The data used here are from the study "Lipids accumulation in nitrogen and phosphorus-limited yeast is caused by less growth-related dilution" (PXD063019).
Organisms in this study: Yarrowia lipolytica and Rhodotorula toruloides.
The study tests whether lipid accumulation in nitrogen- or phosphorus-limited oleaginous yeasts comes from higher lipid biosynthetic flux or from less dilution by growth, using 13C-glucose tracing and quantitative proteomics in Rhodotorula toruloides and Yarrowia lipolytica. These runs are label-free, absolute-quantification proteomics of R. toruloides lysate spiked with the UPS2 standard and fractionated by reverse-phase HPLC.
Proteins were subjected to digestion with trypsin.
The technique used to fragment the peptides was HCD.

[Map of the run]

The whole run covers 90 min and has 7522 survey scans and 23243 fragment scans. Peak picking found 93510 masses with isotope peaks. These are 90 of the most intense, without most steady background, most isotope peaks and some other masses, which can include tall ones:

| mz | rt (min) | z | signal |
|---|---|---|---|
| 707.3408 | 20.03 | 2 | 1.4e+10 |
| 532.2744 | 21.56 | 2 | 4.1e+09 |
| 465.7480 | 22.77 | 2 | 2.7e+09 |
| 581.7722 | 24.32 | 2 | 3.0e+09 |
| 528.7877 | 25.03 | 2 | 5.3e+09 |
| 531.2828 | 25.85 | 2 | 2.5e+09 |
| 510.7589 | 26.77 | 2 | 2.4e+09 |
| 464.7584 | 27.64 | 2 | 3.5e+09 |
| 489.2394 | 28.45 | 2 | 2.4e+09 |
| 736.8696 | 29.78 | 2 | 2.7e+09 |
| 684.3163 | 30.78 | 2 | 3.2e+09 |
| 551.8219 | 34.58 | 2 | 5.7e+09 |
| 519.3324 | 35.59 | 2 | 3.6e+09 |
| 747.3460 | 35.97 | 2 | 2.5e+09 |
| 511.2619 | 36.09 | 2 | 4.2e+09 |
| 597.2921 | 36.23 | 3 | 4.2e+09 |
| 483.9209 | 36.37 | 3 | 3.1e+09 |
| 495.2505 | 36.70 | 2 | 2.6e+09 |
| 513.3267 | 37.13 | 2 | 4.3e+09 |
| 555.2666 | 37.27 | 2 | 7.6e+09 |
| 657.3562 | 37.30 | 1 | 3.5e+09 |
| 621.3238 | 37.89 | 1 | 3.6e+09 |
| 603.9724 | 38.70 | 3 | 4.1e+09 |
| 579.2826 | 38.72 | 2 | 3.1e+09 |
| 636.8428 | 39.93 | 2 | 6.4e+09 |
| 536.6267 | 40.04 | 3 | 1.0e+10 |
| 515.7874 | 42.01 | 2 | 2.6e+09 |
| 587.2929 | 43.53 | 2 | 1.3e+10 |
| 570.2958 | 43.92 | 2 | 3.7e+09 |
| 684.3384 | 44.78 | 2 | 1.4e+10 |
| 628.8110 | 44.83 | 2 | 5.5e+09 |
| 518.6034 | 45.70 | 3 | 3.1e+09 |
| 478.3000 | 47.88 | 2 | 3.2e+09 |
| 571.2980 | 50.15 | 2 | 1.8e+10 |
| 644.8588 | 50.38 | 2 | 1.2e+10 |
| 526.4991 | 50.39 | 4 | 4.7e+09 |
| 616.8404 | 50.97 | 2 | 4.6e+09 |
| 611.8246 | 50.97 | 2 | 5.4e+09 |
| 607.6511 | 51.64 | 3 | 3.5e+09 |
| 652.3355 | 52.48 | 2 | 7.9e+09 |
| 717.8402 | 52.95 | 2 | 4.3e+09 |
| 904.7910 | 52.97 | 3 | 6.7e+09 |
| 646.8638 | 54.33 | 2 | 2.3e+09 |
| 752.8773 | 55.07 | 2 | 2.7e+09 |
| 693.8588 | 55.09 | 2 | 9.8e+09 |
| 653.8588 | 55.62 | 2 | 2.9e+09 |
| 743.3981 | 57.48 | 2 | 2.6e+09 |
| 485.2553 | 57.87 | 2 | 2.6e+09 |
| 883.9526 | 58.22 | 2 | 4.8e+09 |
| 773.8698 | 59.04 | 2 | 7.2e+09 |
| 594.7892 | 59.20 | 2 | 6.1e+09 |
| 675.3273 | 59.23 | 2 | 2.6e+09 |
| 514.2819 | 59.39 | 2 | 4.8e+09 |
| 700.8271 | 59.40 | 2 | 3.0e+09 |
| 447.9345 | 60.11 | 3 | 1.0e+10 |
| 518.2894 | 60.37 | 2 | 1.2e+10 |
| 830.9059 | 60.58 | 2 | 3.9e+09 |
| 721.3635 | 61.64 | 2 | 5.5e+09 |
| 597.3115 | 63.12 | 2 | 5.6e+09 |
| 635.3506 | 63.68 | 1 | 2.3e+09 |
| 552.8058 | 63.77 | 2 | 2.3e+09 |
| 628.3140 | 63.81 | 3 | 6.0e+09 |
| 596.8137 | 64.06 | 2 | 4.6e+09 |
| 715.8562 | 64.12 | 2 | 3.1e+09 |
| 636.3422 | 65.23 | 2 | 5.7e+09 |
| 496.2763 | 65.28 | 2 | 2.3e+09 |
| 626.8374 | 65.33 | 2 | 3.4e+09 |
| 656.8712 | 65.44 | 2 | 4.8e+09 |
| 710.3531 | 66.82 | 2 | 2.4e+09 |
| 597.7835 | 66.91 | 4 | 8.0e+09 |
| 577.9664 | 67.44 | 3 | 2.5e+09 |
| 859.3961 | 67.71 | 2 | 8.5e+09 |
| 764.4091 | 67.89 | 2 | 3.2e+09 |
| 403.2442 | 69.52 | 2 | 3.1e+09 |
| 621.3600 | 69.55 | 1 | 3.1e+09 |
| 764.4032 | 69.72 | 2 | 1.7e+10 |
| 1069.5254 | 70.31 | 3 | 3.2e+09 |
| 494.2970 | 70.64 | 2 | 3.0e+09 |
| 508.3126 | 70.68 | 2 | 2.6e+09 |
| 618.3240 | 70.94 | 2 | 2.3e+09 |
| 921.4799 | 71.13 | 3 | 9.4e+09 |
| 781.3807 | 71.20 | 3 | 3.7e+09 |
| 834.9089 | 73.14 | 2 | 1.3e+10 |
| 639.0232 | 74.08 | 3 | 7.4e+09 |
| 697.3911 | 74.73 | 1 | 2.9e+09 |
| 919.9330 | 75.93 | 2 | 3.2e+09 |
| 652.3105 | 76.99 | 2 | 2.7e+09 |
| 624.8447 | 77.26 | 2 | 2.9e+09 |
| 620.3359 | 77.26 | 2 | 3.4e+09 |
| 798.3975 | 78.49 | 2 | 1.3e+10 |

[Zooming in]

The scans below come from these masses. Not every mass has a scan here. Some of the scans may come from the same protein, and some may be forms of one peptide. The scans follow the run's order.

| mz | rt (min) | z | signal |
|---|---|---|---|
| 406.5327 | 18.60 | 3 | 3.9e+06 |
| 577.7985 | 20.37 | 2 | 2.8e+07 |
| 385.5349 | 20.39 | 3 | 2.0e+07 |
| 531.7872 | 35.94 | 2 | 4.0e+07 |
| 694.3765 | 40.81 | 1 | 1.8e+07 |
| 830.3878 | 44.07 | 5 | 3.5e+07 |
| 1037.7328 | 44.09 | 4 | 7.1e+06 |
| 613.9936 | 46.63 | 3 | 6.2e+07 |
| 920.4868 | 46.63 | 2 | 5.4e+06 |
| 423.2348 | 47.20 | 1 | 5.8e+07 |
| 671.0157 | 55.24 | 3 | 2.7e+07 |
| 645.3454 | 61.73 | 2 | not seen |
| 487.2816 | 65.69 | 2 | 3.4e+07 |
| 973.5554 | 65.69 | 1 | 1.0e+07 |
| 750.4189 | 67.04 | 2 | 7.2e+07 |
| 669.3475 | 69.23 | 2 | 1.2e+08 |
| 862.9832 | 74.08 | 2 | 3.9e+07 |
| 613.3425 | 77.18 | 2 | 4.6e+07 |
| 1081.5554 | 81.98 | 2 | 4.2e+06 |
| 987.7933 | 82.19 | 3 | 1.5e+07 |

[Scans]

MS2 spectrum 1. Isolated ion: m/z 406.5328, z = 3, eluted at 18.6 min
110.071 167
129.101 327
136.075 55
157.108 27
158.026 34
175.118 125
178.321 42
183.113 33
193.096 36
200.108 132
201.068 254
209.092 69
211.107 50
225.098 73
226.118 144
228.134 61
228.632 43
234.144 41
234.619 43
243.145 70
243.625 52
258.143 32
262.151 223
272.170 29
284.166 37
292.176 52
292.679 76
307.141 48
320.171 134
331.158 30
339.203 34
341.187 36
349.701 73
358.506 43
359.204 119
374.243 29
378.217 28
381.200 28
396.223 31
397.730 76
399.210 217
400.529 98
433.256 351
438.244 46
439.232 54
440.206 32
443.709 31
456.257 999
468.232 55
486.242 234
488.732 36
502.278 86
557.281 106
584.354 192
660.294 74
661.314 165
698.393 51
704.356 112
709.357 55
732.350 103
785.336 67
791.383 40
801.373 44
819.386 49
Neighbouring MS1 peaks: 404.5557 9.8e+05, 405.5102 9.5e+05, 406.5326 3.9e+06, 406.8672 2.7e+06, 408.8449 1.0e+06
Marked peaks: imm(H) (110.07), imm(Y) (136.08), y1-H2O (157.11), y1 (175.12), y3++ (200.11), y4-H2O++ (234.62), y4++ (243.63), y2 (262.15), a2 (292.18), b2 (320.17), b4++ (331.16), y3-H2O (381.20), y3 (399.21), parent-H2O+++ (400.53), b3 (433.26), y4-H2O (468.23), y4 (486.24), y5 (557.28), b4 (661.31), a5 (704.36), b5 (732.35), y6 (785.34), a6 (791.38), b6-H2O (801.37), b6 (819.39)
Match: RYLC(+125.05)ASHSR - 99%
From: RHTO0S10e00188g1_1 (RHTO0S_10e00188g, A0A061B4N8)

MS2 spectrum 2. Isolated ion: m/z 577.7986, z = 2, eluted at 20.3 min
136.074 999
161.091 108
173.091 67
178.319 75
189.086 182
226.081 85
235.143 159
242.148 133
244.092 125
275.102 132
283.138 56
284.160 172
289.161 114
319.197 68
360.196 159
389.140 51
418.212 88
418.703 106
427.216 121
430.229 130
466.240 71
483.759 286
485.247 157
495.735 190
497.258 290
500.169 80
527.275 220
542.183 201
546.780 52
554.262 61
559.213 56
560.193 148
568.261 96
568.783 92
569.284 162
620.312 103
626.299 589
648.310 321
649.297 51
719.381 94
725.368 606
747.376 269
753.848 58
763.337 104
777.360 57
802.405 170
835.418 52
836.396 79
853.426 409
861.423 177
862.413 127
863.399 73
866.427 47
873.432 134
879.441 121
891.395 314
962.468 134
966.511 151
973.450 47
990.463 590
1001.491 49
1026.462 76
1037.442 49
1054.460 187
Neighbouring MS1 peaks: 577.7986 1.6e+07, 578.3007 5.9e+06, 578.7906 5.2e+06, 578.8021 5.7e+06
Marked peaks: a2 (161.09), b2 (189.09), int. LQ (242.15), b3-H2O (284.16), y3 (289.16), y4 (360.20), y8-H2O++ (418.21), y8-NH3++ (418.70), y8++ (427.22), b4 (430.23), y9++ (483.76), y5 (497.26), y10++ (527.28), parent-NH3++ (569.28), y6 (626.30), y7 (725.37), y8-H2O (835.42), y8-NH3 (836.40), y8 (853.43), b8 (866.43), b10-H2O (962.47), y9 (966.51)
Match: TSLQVEHAGGR - 99%
From: Putative N6-adenine methyltransferase-domain containing protein (FGENESH: predicted gene_10.313, A0A0K3CMB5)

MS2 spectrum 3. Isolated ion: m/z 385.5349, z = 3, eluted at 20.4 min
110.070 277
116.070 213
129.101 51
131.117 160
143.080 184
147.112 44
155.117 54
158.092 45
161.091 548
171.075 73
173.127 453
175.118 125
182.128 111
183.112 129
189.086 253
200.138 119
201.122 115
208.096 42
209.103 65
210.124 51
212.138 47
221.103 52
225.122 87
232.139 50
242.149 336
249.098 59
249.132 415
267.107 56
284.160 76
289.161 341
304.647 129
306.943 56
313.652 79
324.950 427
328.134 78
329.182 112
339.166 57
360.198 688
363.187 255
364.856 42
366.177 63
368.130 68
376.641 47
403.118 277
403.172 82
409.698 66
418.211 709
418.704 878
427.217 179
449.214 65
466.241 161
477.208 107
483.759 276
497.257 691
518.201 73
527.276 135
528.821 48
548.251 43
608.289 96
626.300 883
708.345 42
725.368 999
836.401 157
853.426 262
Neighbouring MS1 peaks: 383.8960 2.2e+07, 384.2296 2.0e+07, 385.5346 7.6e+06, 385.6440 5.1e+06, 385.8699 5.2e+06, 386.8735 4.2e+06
The same neutral mass as scan 2, at another charge and at about the same time. The peaks in common include scan 2's y4, y5, y6, y7, y8, y8++, y9++ and y10++.
Marked peaks: imm(H) (110.07), y1-NH3 (158.09), a2 (161.09), b2-H2O (171.08), int. SL-CO (173.13), y1 (175.12), int. SL-H2O (183.11), b2 (189.09), int. SL (201.12), int. HA (209.10), y2 (232.14), int. LQ (242.15), int. EH-H2O (249.10), y5++ (249.13), int. EH (267.11), b3-H2O (284.16), y3 (289.16), y6-H2O++ (304.65), y6++ (313.65), int. SLQ (329.18), y4 (360.20), y7++ (363.19), int. VEH (366.18), y8-H2O++ (418.21), y8-NH3++ (418.70), y8++ (427.22), y9++ (483.76), y5 (497.26), y10++ (527.28), y6-H2O (608.29), y6 (626.30), y7-NH3 (708.35), y7 (725.37), y8-NH3 (836.40), y8 (853.43)
Match: TSLQVEHAGGR - 99%
From: Putative N6-adenine methyltransferase-domain containing protein (FGENESH: predicted gene_10.313, A0A0K3CMB5)

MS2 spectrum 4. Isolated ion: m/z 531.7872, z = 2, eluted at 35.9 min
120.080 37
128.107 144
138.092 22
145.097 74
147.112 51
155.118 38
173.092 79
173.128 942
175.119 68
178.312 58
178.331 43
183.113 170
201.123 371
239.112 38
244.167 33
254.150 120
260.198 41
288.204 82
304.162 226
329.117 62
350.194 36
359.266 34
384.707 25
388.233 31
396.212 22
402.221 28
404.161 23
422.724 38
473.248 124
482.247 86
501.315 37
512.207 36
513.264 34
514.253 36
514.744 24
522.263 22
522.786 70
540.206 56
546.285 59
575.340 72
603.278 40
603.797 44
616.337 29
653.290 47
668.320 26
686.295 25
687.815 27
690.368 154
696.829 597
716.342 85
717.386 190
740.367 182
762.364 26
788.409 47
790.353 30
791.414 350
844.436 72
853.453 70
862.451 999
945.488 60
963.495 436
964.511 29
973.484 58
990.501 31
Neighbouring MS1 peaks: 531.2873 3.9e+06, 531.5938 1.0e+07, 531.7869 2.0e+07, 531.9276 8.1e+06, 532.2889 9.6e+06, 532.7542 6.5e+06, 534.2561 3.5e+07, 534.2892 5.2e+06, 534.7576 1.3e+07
Marked peaks: int. TA-CO (145.10), y1 (147.11), int. TA (173.09), a2 (173.13), b2-H2O (183.11), b2 (201.12), a3 (244.17), b3-H2O (254.15), y2 (260.20), y3 (359.27), y7++ (396.21), y8-H2O++ (422.72), y9-H2O++ (473.25), y9++ (482.25), parent-H2O++ (522.79), y5 (575.34), b7-H2O (686.30), y6 (690.37), y7 (791.41), y8-H2O (844.44), y8 (862.45), y9-H2O (945.49), y9 (963.50)
Match: VTATDTDVLK - 99%
From: Histone-lysine N-methyltransferase, H3 lysine-4 specific (FGENESH: predicted gene_12.235, A0A0K3CKM4)

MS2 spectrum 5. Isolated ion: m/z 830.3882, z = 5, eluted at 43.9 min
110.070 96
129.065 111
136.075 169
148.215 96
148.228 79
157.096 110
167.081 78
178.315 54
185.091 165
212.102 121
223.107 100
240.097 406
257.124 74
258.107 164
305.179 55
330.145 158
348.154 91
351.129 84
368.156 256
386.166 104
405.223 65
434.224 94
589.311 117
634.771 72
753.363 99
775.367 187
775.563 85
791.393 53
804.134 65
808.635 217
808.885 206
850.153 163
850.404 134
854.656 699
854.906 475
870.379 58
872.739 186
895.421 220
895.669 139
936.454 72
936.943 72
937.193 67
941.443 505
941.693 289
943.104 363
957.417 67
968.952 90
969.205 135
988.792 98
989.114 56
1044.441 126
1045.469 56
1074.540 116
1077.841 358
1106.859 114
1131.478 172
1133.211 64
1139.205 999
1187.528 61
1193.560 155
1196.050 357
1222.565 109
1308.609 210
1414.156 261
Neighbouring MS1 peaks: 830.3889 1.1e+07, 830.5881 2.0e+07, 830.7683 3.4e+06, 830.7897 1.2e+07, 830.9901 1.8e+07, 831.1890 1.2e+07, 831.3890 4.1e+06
Marked peaks: imm(H) (110.07), imm(Y) (136.08), int. PS-CO (157.10), int. PS-H2O (167.08), int. PS (185.09), int. PN (212.10), b2-H2O (240.10), int. QQ (257.12), b2 (258.11), y3 (305.18), int. PSY-H2O (330.15), int. PSY (348.15), b3-H2O (368.16), b3 (386.17), int. PGLH (405.22), y4 (434.22), int. PSPGLH (589.31), y12++ (634.77), y8 (870.38), y24+++ (872.74), y26+++ (943.10), y9 (957.42), y27+++ (988.79), y10 (1044.44), y30+++ (1077.84), y31+++ (1106.86), y11 (1131.48), y32+++ (1139.21), y22-NH3++ (1187.53), y33+++ (1193.56), y22++ (1196.05), y34+++ (1222.57), y24++ (1308.61), y26++ (1414.16)
Match: EQQPSYPSPGLHPNPQPNSQRPPFAQHSSSSFSDESAK - 90%
From: chitin synthase (AAT19DRAFT_15828, A0A2T0A4Z1)

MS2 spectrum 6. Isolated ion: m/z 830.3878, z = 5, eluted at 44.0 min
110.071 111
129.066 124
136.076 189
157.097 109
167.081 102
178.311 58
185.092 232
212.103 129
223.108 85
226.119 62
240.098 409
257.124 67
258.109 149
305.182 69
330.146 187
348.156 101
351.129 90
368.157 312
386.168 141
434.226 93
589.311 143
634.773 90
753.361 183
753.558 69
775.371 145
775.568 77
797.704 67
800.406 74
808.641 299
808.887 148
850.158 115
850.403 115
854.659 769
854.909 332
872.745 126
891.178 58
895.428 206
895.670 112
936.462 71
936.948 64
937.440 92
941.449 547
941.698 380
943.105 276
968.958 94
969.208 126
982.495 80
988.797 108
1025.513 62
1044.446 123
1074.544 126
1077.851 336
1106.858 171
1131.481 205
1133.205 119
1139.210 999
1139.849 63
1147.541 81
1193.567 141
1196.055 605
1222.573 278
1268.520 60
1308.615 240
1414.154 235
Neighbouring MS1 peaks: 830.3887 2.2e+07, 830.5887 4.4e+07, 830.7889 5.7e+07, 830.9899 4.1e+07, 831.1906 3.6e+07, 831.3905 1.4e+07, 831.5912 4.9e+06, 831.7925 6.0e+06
Same precursor as scan 5 and at about the same time. Shared peaks include that scan's y26++, y26+++, y27+++, y30+++, y31+++, y32+++, y33+++ and y34+++.
Marked peaks: imm(H) (110.07), imm(Y) (136.08), int. PS-CO (157.10), int. PS-H2O (167.08), int. PS (185.09), int. PN (212.10), int. QP (226.12), b2-H2O (240.10), int. QQ (257.12), b2 (258.11), y3 (305.18), int. PSY-H2O (330.15), int. PSY (348.16), b3-H2O (368.16), b3 (386.17), y4 (434.23), int. PSPGLH (589.31), y12++ (634.77), y35^5 (753.36), y35^5 isotope (753.56), y22+++ (797.70), y24+++ (872.75), y26+++ (943.11), y27+++ (988.80), y10 (1044.45), y30+++ (1077.85), y31+++ (1106.86), y11 (1131.48), y32+++ (1139.21), y21++ (1147.54), y33+++ (1193.57), y22++ (1196.06), y34+++ (1222.57), y24++ (1308.62), y26++ (1414.15)
Match: EQQPSYPSPGLHPNPQPNSQRPPFAQHSSSSFSDESAK - 90%
From: chitin synthase (AAT19DRAFT_15828, A0A2T0A4Z1)

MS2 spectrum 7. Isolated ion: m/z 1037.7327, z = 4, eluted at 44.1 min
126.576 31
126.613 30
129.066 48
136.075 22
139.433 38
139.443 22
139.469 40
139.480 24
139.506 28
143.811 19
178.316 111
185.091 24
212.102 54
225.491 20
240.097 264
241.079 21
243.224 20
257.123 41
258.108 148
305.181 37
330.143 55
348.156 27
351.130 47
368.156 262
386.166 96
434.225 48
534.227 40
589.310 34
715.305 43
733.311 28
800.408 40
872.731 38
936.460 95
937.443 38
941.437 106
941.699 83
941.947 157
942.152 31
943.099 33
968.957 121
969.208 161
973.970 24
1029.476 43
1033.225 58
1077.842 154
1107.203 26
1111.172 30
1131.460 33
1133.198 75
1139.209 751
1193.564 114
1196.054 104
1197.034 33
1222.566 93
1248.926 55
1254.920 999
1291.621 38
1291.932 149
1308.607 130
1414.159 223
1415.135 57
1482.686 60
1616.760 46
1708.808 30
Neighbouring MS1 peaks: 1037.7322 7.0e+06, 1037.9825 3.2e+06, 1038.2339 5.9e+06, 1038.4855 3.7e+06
The same neutral mass as scan 6, at another charge and at about the same time. The peaks in common include scan 6's y24++, y24+++, y26++, y26+++, y30+++, y32+++, y33+++ and y34+++.
Marked peaks: imm(Y) (136.08), int. PS (185.09), int. PN (212.10), b2-H2O (240.10), b2-NH3 (241.08), int. QQ (257.12), b2 (258.11), y3 (305.18), int. PSY-H2O (330.14), int. PSY (348.16), b3-H2O (368.16), b3 (386.17), y4 (434.23), int. PSPGLH (589.31), b6-H2O (715.31), b6 (733.31), y24+++ (872.73), y35++++ (941.44), y26+++ (943.10), parent-H2O++++ (1033.23), y30+++ (1077.84), y11 (1131.46), y32+++ (1139.21), y33+++ (1193.56), y22++ (1196.05), y34+++ (1222.57), y35+++ (1254.92), y24++ (1308.61), y26++ (1414.16), y27++ (1482.69)
Match: EQQPSYPSPGLHPNPQPNSQRPPFAQHSSSSFSDESAK - 90%
From: chitin synthase (AAT19DRAFT_15828, A0A2T0A4Z1)

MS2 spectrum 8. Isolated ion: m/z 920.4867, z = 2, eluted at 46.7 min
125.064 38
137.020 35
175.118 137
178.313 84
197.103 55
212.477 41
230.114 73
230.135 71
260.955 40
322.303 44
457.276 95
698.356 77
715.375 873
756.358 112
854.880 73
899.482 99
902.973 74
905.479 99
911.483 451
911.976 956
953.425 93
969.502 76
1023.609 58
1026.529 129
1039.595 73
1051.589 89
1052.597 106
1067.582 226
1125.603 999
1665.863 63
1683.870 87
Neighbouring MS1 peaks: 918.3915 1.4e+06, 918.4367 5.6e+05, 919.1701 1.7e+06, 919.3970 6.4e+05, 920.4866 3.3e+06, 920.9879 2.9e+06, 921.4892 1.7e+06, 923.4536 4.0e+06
Marked peaks: y1 (175.12), b2-NH3 (197.10), b15++ (698.36), b7 (715.38), y9-NH3 (756.36), parent-H2O++ (911.48), parent-NH3++ (911.98), y11 (969.50), y12 (1026.53), b11 (1067.58), y13 (1125.60), b19 (1665.86), y19 (1683.87)
Match: RGVSLSDVGPVPSSGGGGVR - 90%
From: chitin synthase (AAT19DRAFT_15828, A0A2T0A4Z1)

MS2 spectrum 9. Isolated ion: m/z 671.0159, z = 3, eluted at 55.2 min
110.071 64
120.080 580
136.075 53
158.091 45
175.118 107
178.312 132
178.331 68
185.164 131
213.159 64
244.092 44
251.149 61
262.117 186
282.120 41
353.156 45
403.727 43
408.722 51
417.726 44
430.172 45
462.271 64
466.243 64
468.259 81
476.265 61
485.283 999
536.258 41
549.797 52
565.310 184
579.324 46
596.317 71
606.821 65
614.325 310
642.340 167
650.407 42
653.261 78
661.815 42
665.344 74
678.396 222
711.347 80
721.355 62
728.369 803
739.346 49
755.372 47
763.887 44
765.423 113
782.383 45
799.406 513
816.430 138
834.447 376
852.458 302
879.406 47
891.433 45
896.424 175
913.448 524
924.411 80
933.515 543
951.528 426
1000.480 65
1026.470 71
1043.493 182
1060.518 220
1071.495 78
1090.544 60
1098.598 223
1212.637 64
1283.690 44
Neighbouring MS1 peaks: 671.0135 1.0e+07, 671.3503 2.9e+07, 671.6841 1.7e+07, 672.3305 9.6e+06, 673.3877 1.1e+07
Marked peaks: imm(H) (110.07), imm(F) (120.08), y1-NH3 (158.09), y1 (175.12), a2 (185.16), b2 (213.16), int. NE (244.09), int. FN (262.12), int. SGH (282.12), int. SGHA (353.16), b9-H2O++ (417.73), y4-NH3 (468.26), b10++ (476.27), y4 (485.28), b11++ (549.80), b6 (565.31), y5-H2O (596.32), b12++ (606.82), y5 (614.33), b13++ (642.34), parent-NH3+++ (665.34), b7 (678.40), y6-NH3 (711.35), y6 (728.37), b15-NH3++ (755.37), b15++ (763.89), b8 (765.42), y7-NH3 (782.38), y7 (799.41), b9-H2O (834.45), b9 (852.46), y17-NH3++ (891.43), y8-NH3 (896.42), y8 (913.45), b10-H2O (933.52), b10 (951.53), y9-NH3 (1043.49), y9 (1060.52), b11 (1098.60), b12 (1212.64)
Match: VLSGHAISSVFNANEPNVR - 99%
From: Uncharacterized protein (AAT19DRAFT_9628, A0A2T0A2Q1)

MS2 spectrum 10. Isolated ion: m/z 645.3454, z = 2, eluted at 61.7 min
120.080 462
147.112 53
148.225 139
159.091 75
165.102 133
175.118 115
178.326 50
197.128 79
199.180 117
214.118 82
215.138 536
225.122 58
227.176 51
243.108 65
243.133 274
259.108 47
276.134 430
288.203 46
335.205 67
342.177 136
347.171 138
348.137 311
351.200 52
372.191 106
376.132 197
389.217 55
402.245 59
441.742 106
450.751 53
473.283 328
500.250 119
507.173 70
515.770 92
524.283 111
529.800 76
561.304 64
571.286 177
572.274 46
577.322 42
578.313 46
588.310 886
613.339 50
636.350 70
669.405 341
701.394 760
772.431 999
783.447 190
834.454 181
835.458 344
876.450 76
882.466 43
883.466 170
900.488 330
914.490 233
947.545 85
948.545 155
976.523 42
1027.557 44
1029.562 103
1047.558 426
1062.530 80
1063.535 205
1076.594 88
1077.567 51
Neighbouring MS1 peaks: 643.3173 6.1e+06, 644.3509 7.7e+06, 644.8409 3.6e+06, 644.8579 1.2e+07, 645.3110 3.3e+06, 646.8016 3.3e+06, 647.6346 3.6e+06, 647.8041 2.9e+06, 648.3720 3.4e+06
Marked peaks: imm(F) (120.08), y1 (175.12), a2 (215.14), b2-H2O (225.12), b2 (243.13), int. FQ (276.13), y2 (288.20), int. FQA (347.17), y6++ (351.20), b3-H2O (372.19), int. IFQ (389.22), y8-H2O++ (441.74), y8++ (450.75), y4 (473.28), b4-H2O (500.25), y9-NH3++ (515.77), y9++ (524.28), b5-H2O (571.29), b5-NH3 (572.27), y5 (588.31), y6 (701.39), y7 (772.43), y8-NH3 (883.47), y8 (900.49), y9 (1047.56)
Match: EIFQALDGQLR - 99%
From: BY PROTMAP: gi|342320639|gb|EGU12578.1| Hob3p [Rhodotorula glutinis ATCC 204091] (FGENESH: predicted gene_1.128, A0A0K3C6I6)

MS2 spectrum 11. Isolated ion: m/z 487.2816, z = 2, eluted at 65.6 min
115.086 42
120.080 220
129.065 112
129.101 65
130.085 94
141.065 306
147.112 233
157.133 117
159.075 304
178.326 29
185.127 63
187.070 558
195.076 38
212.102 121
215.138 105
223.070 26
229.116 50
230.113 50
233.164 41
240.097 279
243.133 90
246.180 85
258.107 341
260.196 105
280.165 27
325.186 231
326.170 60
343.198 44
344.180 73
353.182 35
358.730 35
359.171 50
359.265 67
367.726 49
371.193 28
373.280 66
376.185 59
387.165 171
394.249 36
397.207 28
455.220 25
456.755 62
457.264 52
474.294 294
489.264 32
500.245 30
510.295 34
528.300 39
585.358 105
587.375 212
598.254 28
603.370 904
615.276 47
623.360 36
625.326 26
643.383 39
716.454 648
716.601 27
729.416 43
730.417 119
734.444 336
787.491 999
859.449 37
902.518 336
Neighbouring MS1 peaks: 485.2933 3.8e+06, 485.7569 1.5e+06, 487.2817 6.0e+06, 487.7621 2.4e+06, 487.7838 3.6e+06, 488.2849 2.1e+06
Marked peaks: y1-H2O (129.10), y1-NH3 (130.09), y1 (147.11), int. AL-CO (157.13), a2 (159.08), int. AL (185.13), b2 (187.07), int. TL (215.14), a3 (230.11), b3-H2O (240.10), int. LE (243.13), b3 (258.11), y2 (260.20), int. LET-H2O (326.17), a4 (343.20), int. LET (344.18), b4-H2O (353.18), y6++ (358.73), b4 (371.19), y3 (373.28), y7++ (394.25), int. LETL (457.26), y5-H2O (585.36), y5 (603.37), y6 (716.45), y7 (787.49), y8 (902.52)
Match: ADALETLLK - 99%
From: DUF1682 family protein (AAT19DRAFT_9969, A0A2T0A1H6)

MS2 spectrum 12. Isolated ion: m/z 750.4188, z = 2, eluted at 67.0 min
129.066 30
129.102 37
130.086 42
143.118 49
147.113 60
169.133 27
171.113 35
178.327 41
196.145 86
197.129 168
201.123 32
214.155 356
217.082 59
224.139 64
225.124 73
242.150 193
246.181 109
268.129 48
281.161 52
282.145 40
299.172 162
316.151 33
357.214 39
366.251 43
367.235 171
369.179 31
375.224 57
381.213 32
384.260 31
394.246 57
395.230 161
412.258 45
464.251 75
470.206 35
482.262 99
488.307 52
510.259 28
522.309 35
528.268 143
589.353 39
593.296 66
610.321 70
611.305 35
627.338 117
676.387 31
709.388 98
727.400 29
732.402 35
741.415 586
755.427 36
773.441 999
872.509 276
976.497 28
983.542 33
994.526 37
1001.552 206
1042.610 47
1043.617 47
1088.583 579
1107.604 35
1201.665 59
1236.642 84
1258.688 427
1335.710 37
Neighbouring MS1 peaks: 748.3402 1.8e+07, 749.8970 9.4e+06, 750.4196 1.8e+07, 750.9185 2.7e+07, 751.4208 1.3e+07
Marked peaks: y1-H2O (129.10), y1-NH3 (130.09), int. LG-CO (143.12), y1 (147.11), int. VP-CO (169.13), int. LG (171.11), int. VP (197.13), int. LS (201.12), a2 (214.16), int. SE (217.08), b2-H2O (224.14), b2-NH3 (225.12), b2 (242.15), y2 (246.18), b3-H2O (281.16), b3-NH3 (282.15), b3 (299.17), int. SEV (316.15), y3-H2O (357.21), y3 (375.22), a4 (384.26), b4-H2O (394.25), b4-NH3 (395.23), b4 (412.26), b5-NH3 (482.26), y4 (488.31), int. PSTLE (528.27), y5 (589.35), b6-H2O (610.32), b6-NH3 (611.31), int. PSTLEV (627.34), y6 (676.39), b7-H2O (709.39), b7 (727.40), parent-H2O++ (741.42), y7-H2O (755.43), y7 (773.44), y8 (872.51), y9-H2O (983.54), b10-H2O (994.53), y9 (1001.55), y10 (1088.58), b11-H2O (1107.60), y11 (1201.67), b12-H2O (1236.64), y12 (1258.69), b13-H2O (1335.71)
Match: QLGLSEVPSTLEVK - 99%
From: P-type Cu(+) transporter (FGENESH: predicted gene_7.222, A0A0K3CLA1)

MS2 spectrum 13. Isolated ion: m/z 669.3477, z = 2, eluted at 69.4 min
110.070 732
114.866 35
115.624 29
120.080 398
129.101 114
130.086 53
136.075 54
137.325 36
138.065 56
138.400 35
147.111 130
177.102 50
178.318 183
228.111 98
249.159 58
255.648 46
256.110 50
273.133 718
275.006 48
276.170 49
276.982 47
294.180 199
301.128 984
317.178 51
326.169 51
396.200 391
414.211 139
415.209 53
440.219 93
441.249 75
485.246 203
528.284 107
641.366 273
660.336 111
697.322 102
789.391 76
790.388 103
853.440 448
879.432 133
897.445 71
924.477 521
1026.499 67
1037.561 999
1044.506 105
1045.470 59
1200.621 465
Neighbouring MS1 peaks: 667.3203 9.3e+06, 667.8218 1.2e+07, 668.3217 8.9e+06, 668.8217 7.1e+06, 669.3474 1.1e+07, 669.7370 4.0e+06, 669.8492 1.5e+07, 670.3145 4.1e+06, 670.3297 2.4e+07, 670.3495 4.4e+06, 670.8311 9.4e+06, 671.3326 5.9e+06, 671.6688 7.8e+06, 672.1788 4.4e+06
Marked peaks: imm(H) (110.07), imm(F) (120.08), y1-H2O (129.10), y1-NH3 (130.09), imm(Y) (136.08), y1 (147.11), a2 (273.13), y2-H2O (276.17), y2 (294.18), b2 (301.13), int. PDL (326.17), b3-H2O (396.20), b3 (414.21), b8-H2O++ (440.22), y3 (441.25), b4 (485.25), y4 (528.28), y5 (641.37), parent-H2O++ (660.34), b6 (697.32), y7 (853.44), b8-H2O (879.43), b8 (897.45), y8 (924.48), b9-H2O (1026.50), y9 (1037.56), b9 (1044.51), y10 (1200.62)
Match: HYIAPDLSFFK - 99%
From: Uricase (FGENESH: predicted gene_13.118, A0A0K3CP09)

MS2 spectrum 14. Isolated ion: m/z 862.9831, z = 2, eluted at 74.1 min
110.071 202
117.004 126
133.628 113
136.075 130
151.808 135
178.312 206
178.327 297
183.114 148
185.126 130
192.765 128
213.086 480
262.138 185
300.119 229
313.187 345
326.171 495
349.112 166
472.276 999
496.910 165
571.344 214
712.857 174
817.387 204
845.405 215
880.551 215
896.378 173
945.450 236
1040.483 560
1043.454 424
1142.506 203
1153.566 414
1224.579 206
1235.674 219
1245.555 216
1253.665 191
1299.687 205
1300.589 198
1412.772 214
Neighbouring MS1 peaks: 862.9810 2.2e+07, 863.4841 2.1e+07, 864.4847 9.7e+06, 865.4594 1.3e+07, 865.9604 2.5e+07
Marked peaks: b2 (185.13), y2 (262.14), b3 (313.19), int. PLD (326.17), y4 (472.28), y5 (571.34), b8 (845.41), y8 (880.55), b12-H2O (1235.67), b12 (1253.67), y12 (1299.69), y13 (1412.77)
Match: ALQISM(+15.99)NAPVLVPLDK - 90%
From: RNA polymerase, subunit omega/K/RPB6 (AAT19DRAFT_8421, A0A2T0AH67)

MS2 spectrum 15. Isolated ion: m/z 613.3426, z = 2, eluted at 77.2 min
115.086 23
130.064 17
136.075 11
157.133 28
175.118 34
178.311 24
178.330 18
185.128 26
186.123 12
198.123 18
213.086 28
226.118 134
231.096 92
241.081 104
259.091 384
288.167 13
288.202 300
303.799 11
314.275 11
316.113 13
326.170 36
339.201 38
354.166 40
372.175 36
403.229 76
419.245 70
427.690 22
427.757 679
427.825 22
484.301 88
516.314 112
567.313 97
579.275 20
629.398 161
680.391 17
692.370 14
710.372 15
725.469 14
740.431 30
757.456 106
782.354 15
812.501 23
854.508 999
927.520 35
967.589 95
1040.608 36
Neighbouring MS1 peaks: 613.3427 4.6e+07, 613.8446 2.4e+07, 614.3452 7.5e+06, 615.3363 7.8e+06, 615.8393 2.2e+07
Marked peaks: y1 (175.12), int. PQ-CO (198.12), int. PQ (226.12), a2 (231.10), b2-H2O (241.08), b2 (259.09), y2 (288.20), int. LPQ (339.20), b3-H2O (354.17), b3 (372.18), y3 (403.23), y7-NH3++ (419.25), y7++ (427.76), y8++ (484.30), y4 (516.31), int. PQLLD (567.31), b5-H2O (579.28), y5 (629.40), b6 (710.37), y6-NH3 (740.43), y6 (757.46), y7 (854.51), y8 (967.59)
Match: EELPQLLDLR - 98%
From: BY PROTMAP: gi|342320639|gb|EGU12578.1| Hob3p [Rhodotorula glutinis ATCC 204091] (FGENESH: predicted gene_1.128, A0A0K3C6I6)
Probably co-isolated: AILDSLPVQLR [z=2] - b2 (185.13), y6 (725.47), y7 (812.50), y8 (927.52), y9 (1040.61)

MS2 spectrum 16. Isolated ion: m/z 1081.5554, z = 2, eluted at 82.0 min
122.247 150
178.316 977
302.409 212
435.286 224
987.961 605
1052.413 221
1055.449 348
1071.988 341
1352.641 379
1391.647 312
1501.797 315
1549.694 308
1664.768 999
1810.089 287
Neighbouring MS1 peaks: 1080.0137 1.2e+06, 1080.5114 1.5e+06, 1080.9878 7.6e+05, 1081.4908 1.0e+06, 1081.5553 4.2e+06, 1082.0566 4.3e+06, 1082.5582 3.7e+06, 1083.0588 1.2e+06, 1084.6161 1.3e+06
Marked peaks: y8 (1055.45), y11 (1352.64), y13-H2O (1549.69), y14 (1664.77)
Match: LLSLAPSQAIIYTDAEC(+125.05)TK - 60%
From: P-type Cu(+) transporter (FGENESH: predicted gene_7.222, A0A0K3CLA1), if the peptide is right

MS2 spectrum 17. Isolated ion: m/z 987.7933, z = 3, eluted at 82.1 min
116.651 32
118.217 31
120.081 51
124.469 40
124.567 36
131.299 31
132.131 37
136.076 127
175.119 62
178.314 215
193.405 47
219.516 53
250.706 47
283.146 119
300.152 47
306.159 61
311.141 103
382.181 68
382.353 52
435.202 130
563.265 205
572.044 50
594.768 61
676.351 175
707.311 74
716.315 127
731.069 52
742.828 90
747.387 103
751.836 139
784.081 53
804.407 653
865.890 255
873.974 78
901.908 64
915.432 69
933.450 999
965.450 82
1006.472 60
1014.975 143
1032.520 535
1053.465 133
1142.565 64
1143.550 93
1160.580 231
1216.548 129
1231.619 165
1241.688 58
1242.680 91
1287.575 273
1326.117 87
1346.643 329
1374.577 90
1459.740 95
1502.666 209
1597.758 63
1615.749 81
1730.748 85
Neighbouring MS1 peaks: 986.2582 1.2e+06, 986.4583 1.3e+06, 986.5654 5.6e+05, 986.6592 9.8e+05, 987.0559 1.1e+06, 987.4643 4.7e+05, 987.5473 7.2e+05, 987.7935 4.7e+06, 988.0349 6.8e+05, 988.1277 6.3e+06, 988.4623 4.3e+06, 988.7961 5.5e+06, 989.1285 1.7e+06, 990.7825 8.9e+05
Marked peaks: imm(F) (120.08), imm(Y) (136.08), y1 (175.12), a2 (283.15), y2 (306.16), b2 (311.14), b3 (382.18), y3 (435.20), y4 (563.27), y5 (676.35), b13-H2O++ (707.31), b13++ (716.32), b14-H2O++ (742.83), y6 (747.39), b14++ (751.84), y7 (804.41), b16++ (865.89), y8-H2O (915.43), y8 (933.45), b18++ (965.45), b19-NH3++ (1006.47), b19++ (1014.98), y9 (1032.52), b9 (1053.47), y10-H2O (1142.57), y10-NH3 (1143.55), y10 (1160.58), b10 (1216.55), y11 (1231.62), b11 (1287.58), y25++ (1326.12), y12 (1346.64), y13 (1459.74), b14 (1502.67), b15-H2O (1597.76), b15 (1615.75)
Match: YFADGVRDEYASGALDAQVEGALQEMR - 99%
From: BY PROTMAP: gi|342320639|gb|EGU12578.1| Hob3p [Rhodotorula glutinis ATCC 204091] (FGENESH: predicted gene_1.128, A0A0K3C6I6)

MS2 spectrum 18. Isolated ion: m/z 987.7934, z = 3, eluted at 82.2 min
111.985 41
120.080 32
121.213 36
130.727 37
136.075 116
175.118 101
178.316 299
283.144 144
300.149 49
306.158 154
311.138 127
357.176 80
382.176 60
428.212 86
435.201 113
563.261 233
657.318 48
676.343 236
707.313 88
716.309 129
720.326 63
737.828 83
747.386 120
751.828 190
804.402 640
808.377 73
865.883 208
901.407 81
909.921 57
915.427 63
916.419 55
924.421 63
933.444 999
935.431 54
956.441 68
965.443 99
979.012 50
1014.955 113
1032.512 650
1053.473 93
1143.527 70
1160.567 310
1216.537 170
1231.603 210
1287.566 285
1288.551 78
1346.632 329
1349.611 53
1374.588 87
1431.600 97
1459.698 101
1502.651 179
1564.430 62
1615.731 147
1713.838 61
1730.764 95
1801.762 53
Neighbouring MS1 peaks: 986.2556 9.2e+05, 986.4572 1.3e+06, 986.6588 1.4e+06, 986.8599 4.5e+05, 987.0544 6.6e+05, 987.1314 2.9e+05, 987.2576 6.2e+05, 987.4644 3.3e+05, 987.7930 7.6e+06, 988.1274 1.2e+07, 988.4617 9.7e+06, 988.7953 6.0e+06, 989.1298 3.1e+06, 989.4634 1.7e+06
Same precursor as scan 17 and at about the same time. Recurring here: scan 17's y5, y6, y7, y8, y9, y10, y11 and y12.
Marked peaks: imm(F) (120.08), imm(Y) (136.08), y1 (175.12), a2 (283.14), y2 (306.16), b2 (311.14), int. QVE (357.18), b3 (382.18), int. LDAQ (428.21), y3 (435.20), y4 (563.26), y5 (676.34), b13-H2O++ (707.31), b13++ (716.31), y6 (747.39), b14++ (751.83), y7 (804.40), b15++ (808.38), b16++ (865.88), b17++ (901.41), y8-H2O (915.43), y8-NH3 (916.42), b8 (924.42), y8 (933.44), b18-H2O++ (956.44), b18++ (965.44), b19++ (1014.96), y9 (1032.51), b9 (1053.47), b22++ (1143.53), y10 (1160.57), b10 (1216.54), y11 (1231.60), b11 (1287.57), y12 (1346.63), b12 (1374.59), b13 (1431.60), y13 (1459.70), b14 (1502.65), b15 (1615.73), b16 (1730.76)
Match: YFADGVRDEYASGALDAQVEGALQEMR - 99%
From: BY PROTMAP: gi|342320639|gb|EGU12578.1| Hob3p [Rhodotorula glutinis ATCC 204091] (FGENESH: predicted gene_1.128, A0A0K3C6I6)

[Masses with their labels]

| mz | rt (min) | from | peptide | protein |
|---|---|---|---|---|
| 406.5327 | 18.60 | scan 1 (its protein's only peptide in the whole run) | RYLC(+125.05)ASHSR | RHTO0S10e00188g1_1 (A0A061B4N8) (rests on one peptide) |
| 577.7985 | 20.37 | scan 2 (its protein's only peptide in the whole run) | TSLQVEHAGGR | Putative N6-adenine methyltransferase-domain containing protein (A0A0K3CMB5) (rests on one peptide) |
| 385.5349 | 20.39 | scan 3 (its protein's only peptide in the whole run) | TSLQVEHAGGR | Putative N6-adenine methyltransferase-domain containing protein (A0A0K3CMB5) (rests on one peptide) |
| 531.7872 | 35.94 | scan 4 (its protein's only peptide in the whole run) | VTATDTDVLK | Histone-lysine N-methyltransferase, H3 lysine-4 specific (A0A0K3CKM4) (rests on one peptide) |
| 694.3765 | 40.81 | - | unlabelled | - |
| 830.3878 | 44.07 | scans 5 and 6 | EQQPSYPSPGLHPNPQPNSQRPPFAQHSSSSFSDESAK | chitin synthase (A0A2T0A4Z1) |
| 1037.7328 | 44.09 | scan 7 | EQQPSYPSPGLHPNPQPNSQRPPFAQHSSSSFSDESAK | chitin synthase (A0A2T0A4Z1) |
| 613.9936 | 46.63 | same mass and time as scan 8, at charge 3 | RGVSLSDVGPVPSSGGGGVR | chitin synthase (A0A2T0A4Z1) |
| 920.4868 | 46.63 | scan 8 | RGVSLSDVGPVPSSGGGGVR | chitin synthase (A0A2T0A4Z1) |
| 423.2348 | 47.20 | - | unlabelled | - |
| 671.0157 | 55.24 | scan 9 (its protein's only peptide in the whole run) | VLSGHAISSVFNANEPNVR | Uncharacterized protein (A0A2T0A2Q1) (rests on one peptide) |
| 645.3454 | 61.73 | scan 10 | EIFQALDGQLR | BY PROTMAP: gi|342320639|gb|EGU12578.1| Hob3p [Rhodotorula glutinis ATCC 204091] (A0A0K3C6I6) |
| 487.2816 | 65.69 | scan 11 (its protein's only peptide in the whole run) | ADALETLLK | DUF1682 family protein (A0A2T0A1H6) (rests on one peptide) |
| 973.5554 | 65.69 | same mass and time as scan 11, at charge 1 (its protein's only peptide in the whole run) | ADALETLLK | DUF1682 family protein (A0A2T0A1H6) (rests on one peptide) |
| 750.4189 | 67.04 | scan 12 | QLGLSEVPSTLEVK | P-type Cu(+) transporter (A0A0K3CLA1) |
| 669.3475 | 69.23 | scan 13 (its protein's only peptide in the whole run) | HYIAPDLSFFK | Uricase (A0A0K3CP09) (rests on one peptide) |
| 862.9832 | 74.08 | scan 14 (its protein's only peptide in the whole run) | ALQISM(+15.99)NAPVLVPLDK | RNA polymerase, subunit omega/K/RPB6 (A0A2T0AH67) (rests on one peptide) |
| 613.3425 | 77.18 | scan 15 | EELPQLLDLR | BY PROTMAP: gi|342320639|gb|EGU12578.1| Hob3p [Rhodotorula glutinis ATCC 204091] (A0A0K3C6I6) |
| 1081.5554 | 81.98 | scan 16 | LLSLAPSQAIIYTDAEC(+125.05)TK (uncertain) | P-type Cu(+) transporter (A0A0K3CLA1), if the peptide is right |
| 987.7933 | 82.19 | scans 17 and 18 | YFADGVRDEYASGALDAQVEGALQEMR | BY PROTMAP: gi|342320639|gb|EGU12578.1| Hob3p [Rhodotorula glutinis ATCC 204091] (A0A0K3C6I6) |

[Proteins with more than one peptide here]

- Scans 5, 6, 7 and 8: 2 peptides of chitin synthase (AAT19DRAFT_15828, A0A2T0A4Z1). These scans cover residues 31-68 and 1438-1457 of its 1536 residues.
- Scans 10, 15, 17 and 18: 3 peptides of BY PROTMAP: gi|342320639|gb|EGU12578.1| Hob3p [Rhodotorula glutinis ATCC 204091] (FGENESH: predicted gene_1.128, A0A0K3C6I6). These scans cover residues 174-194 and 226-252 of its 983 residues.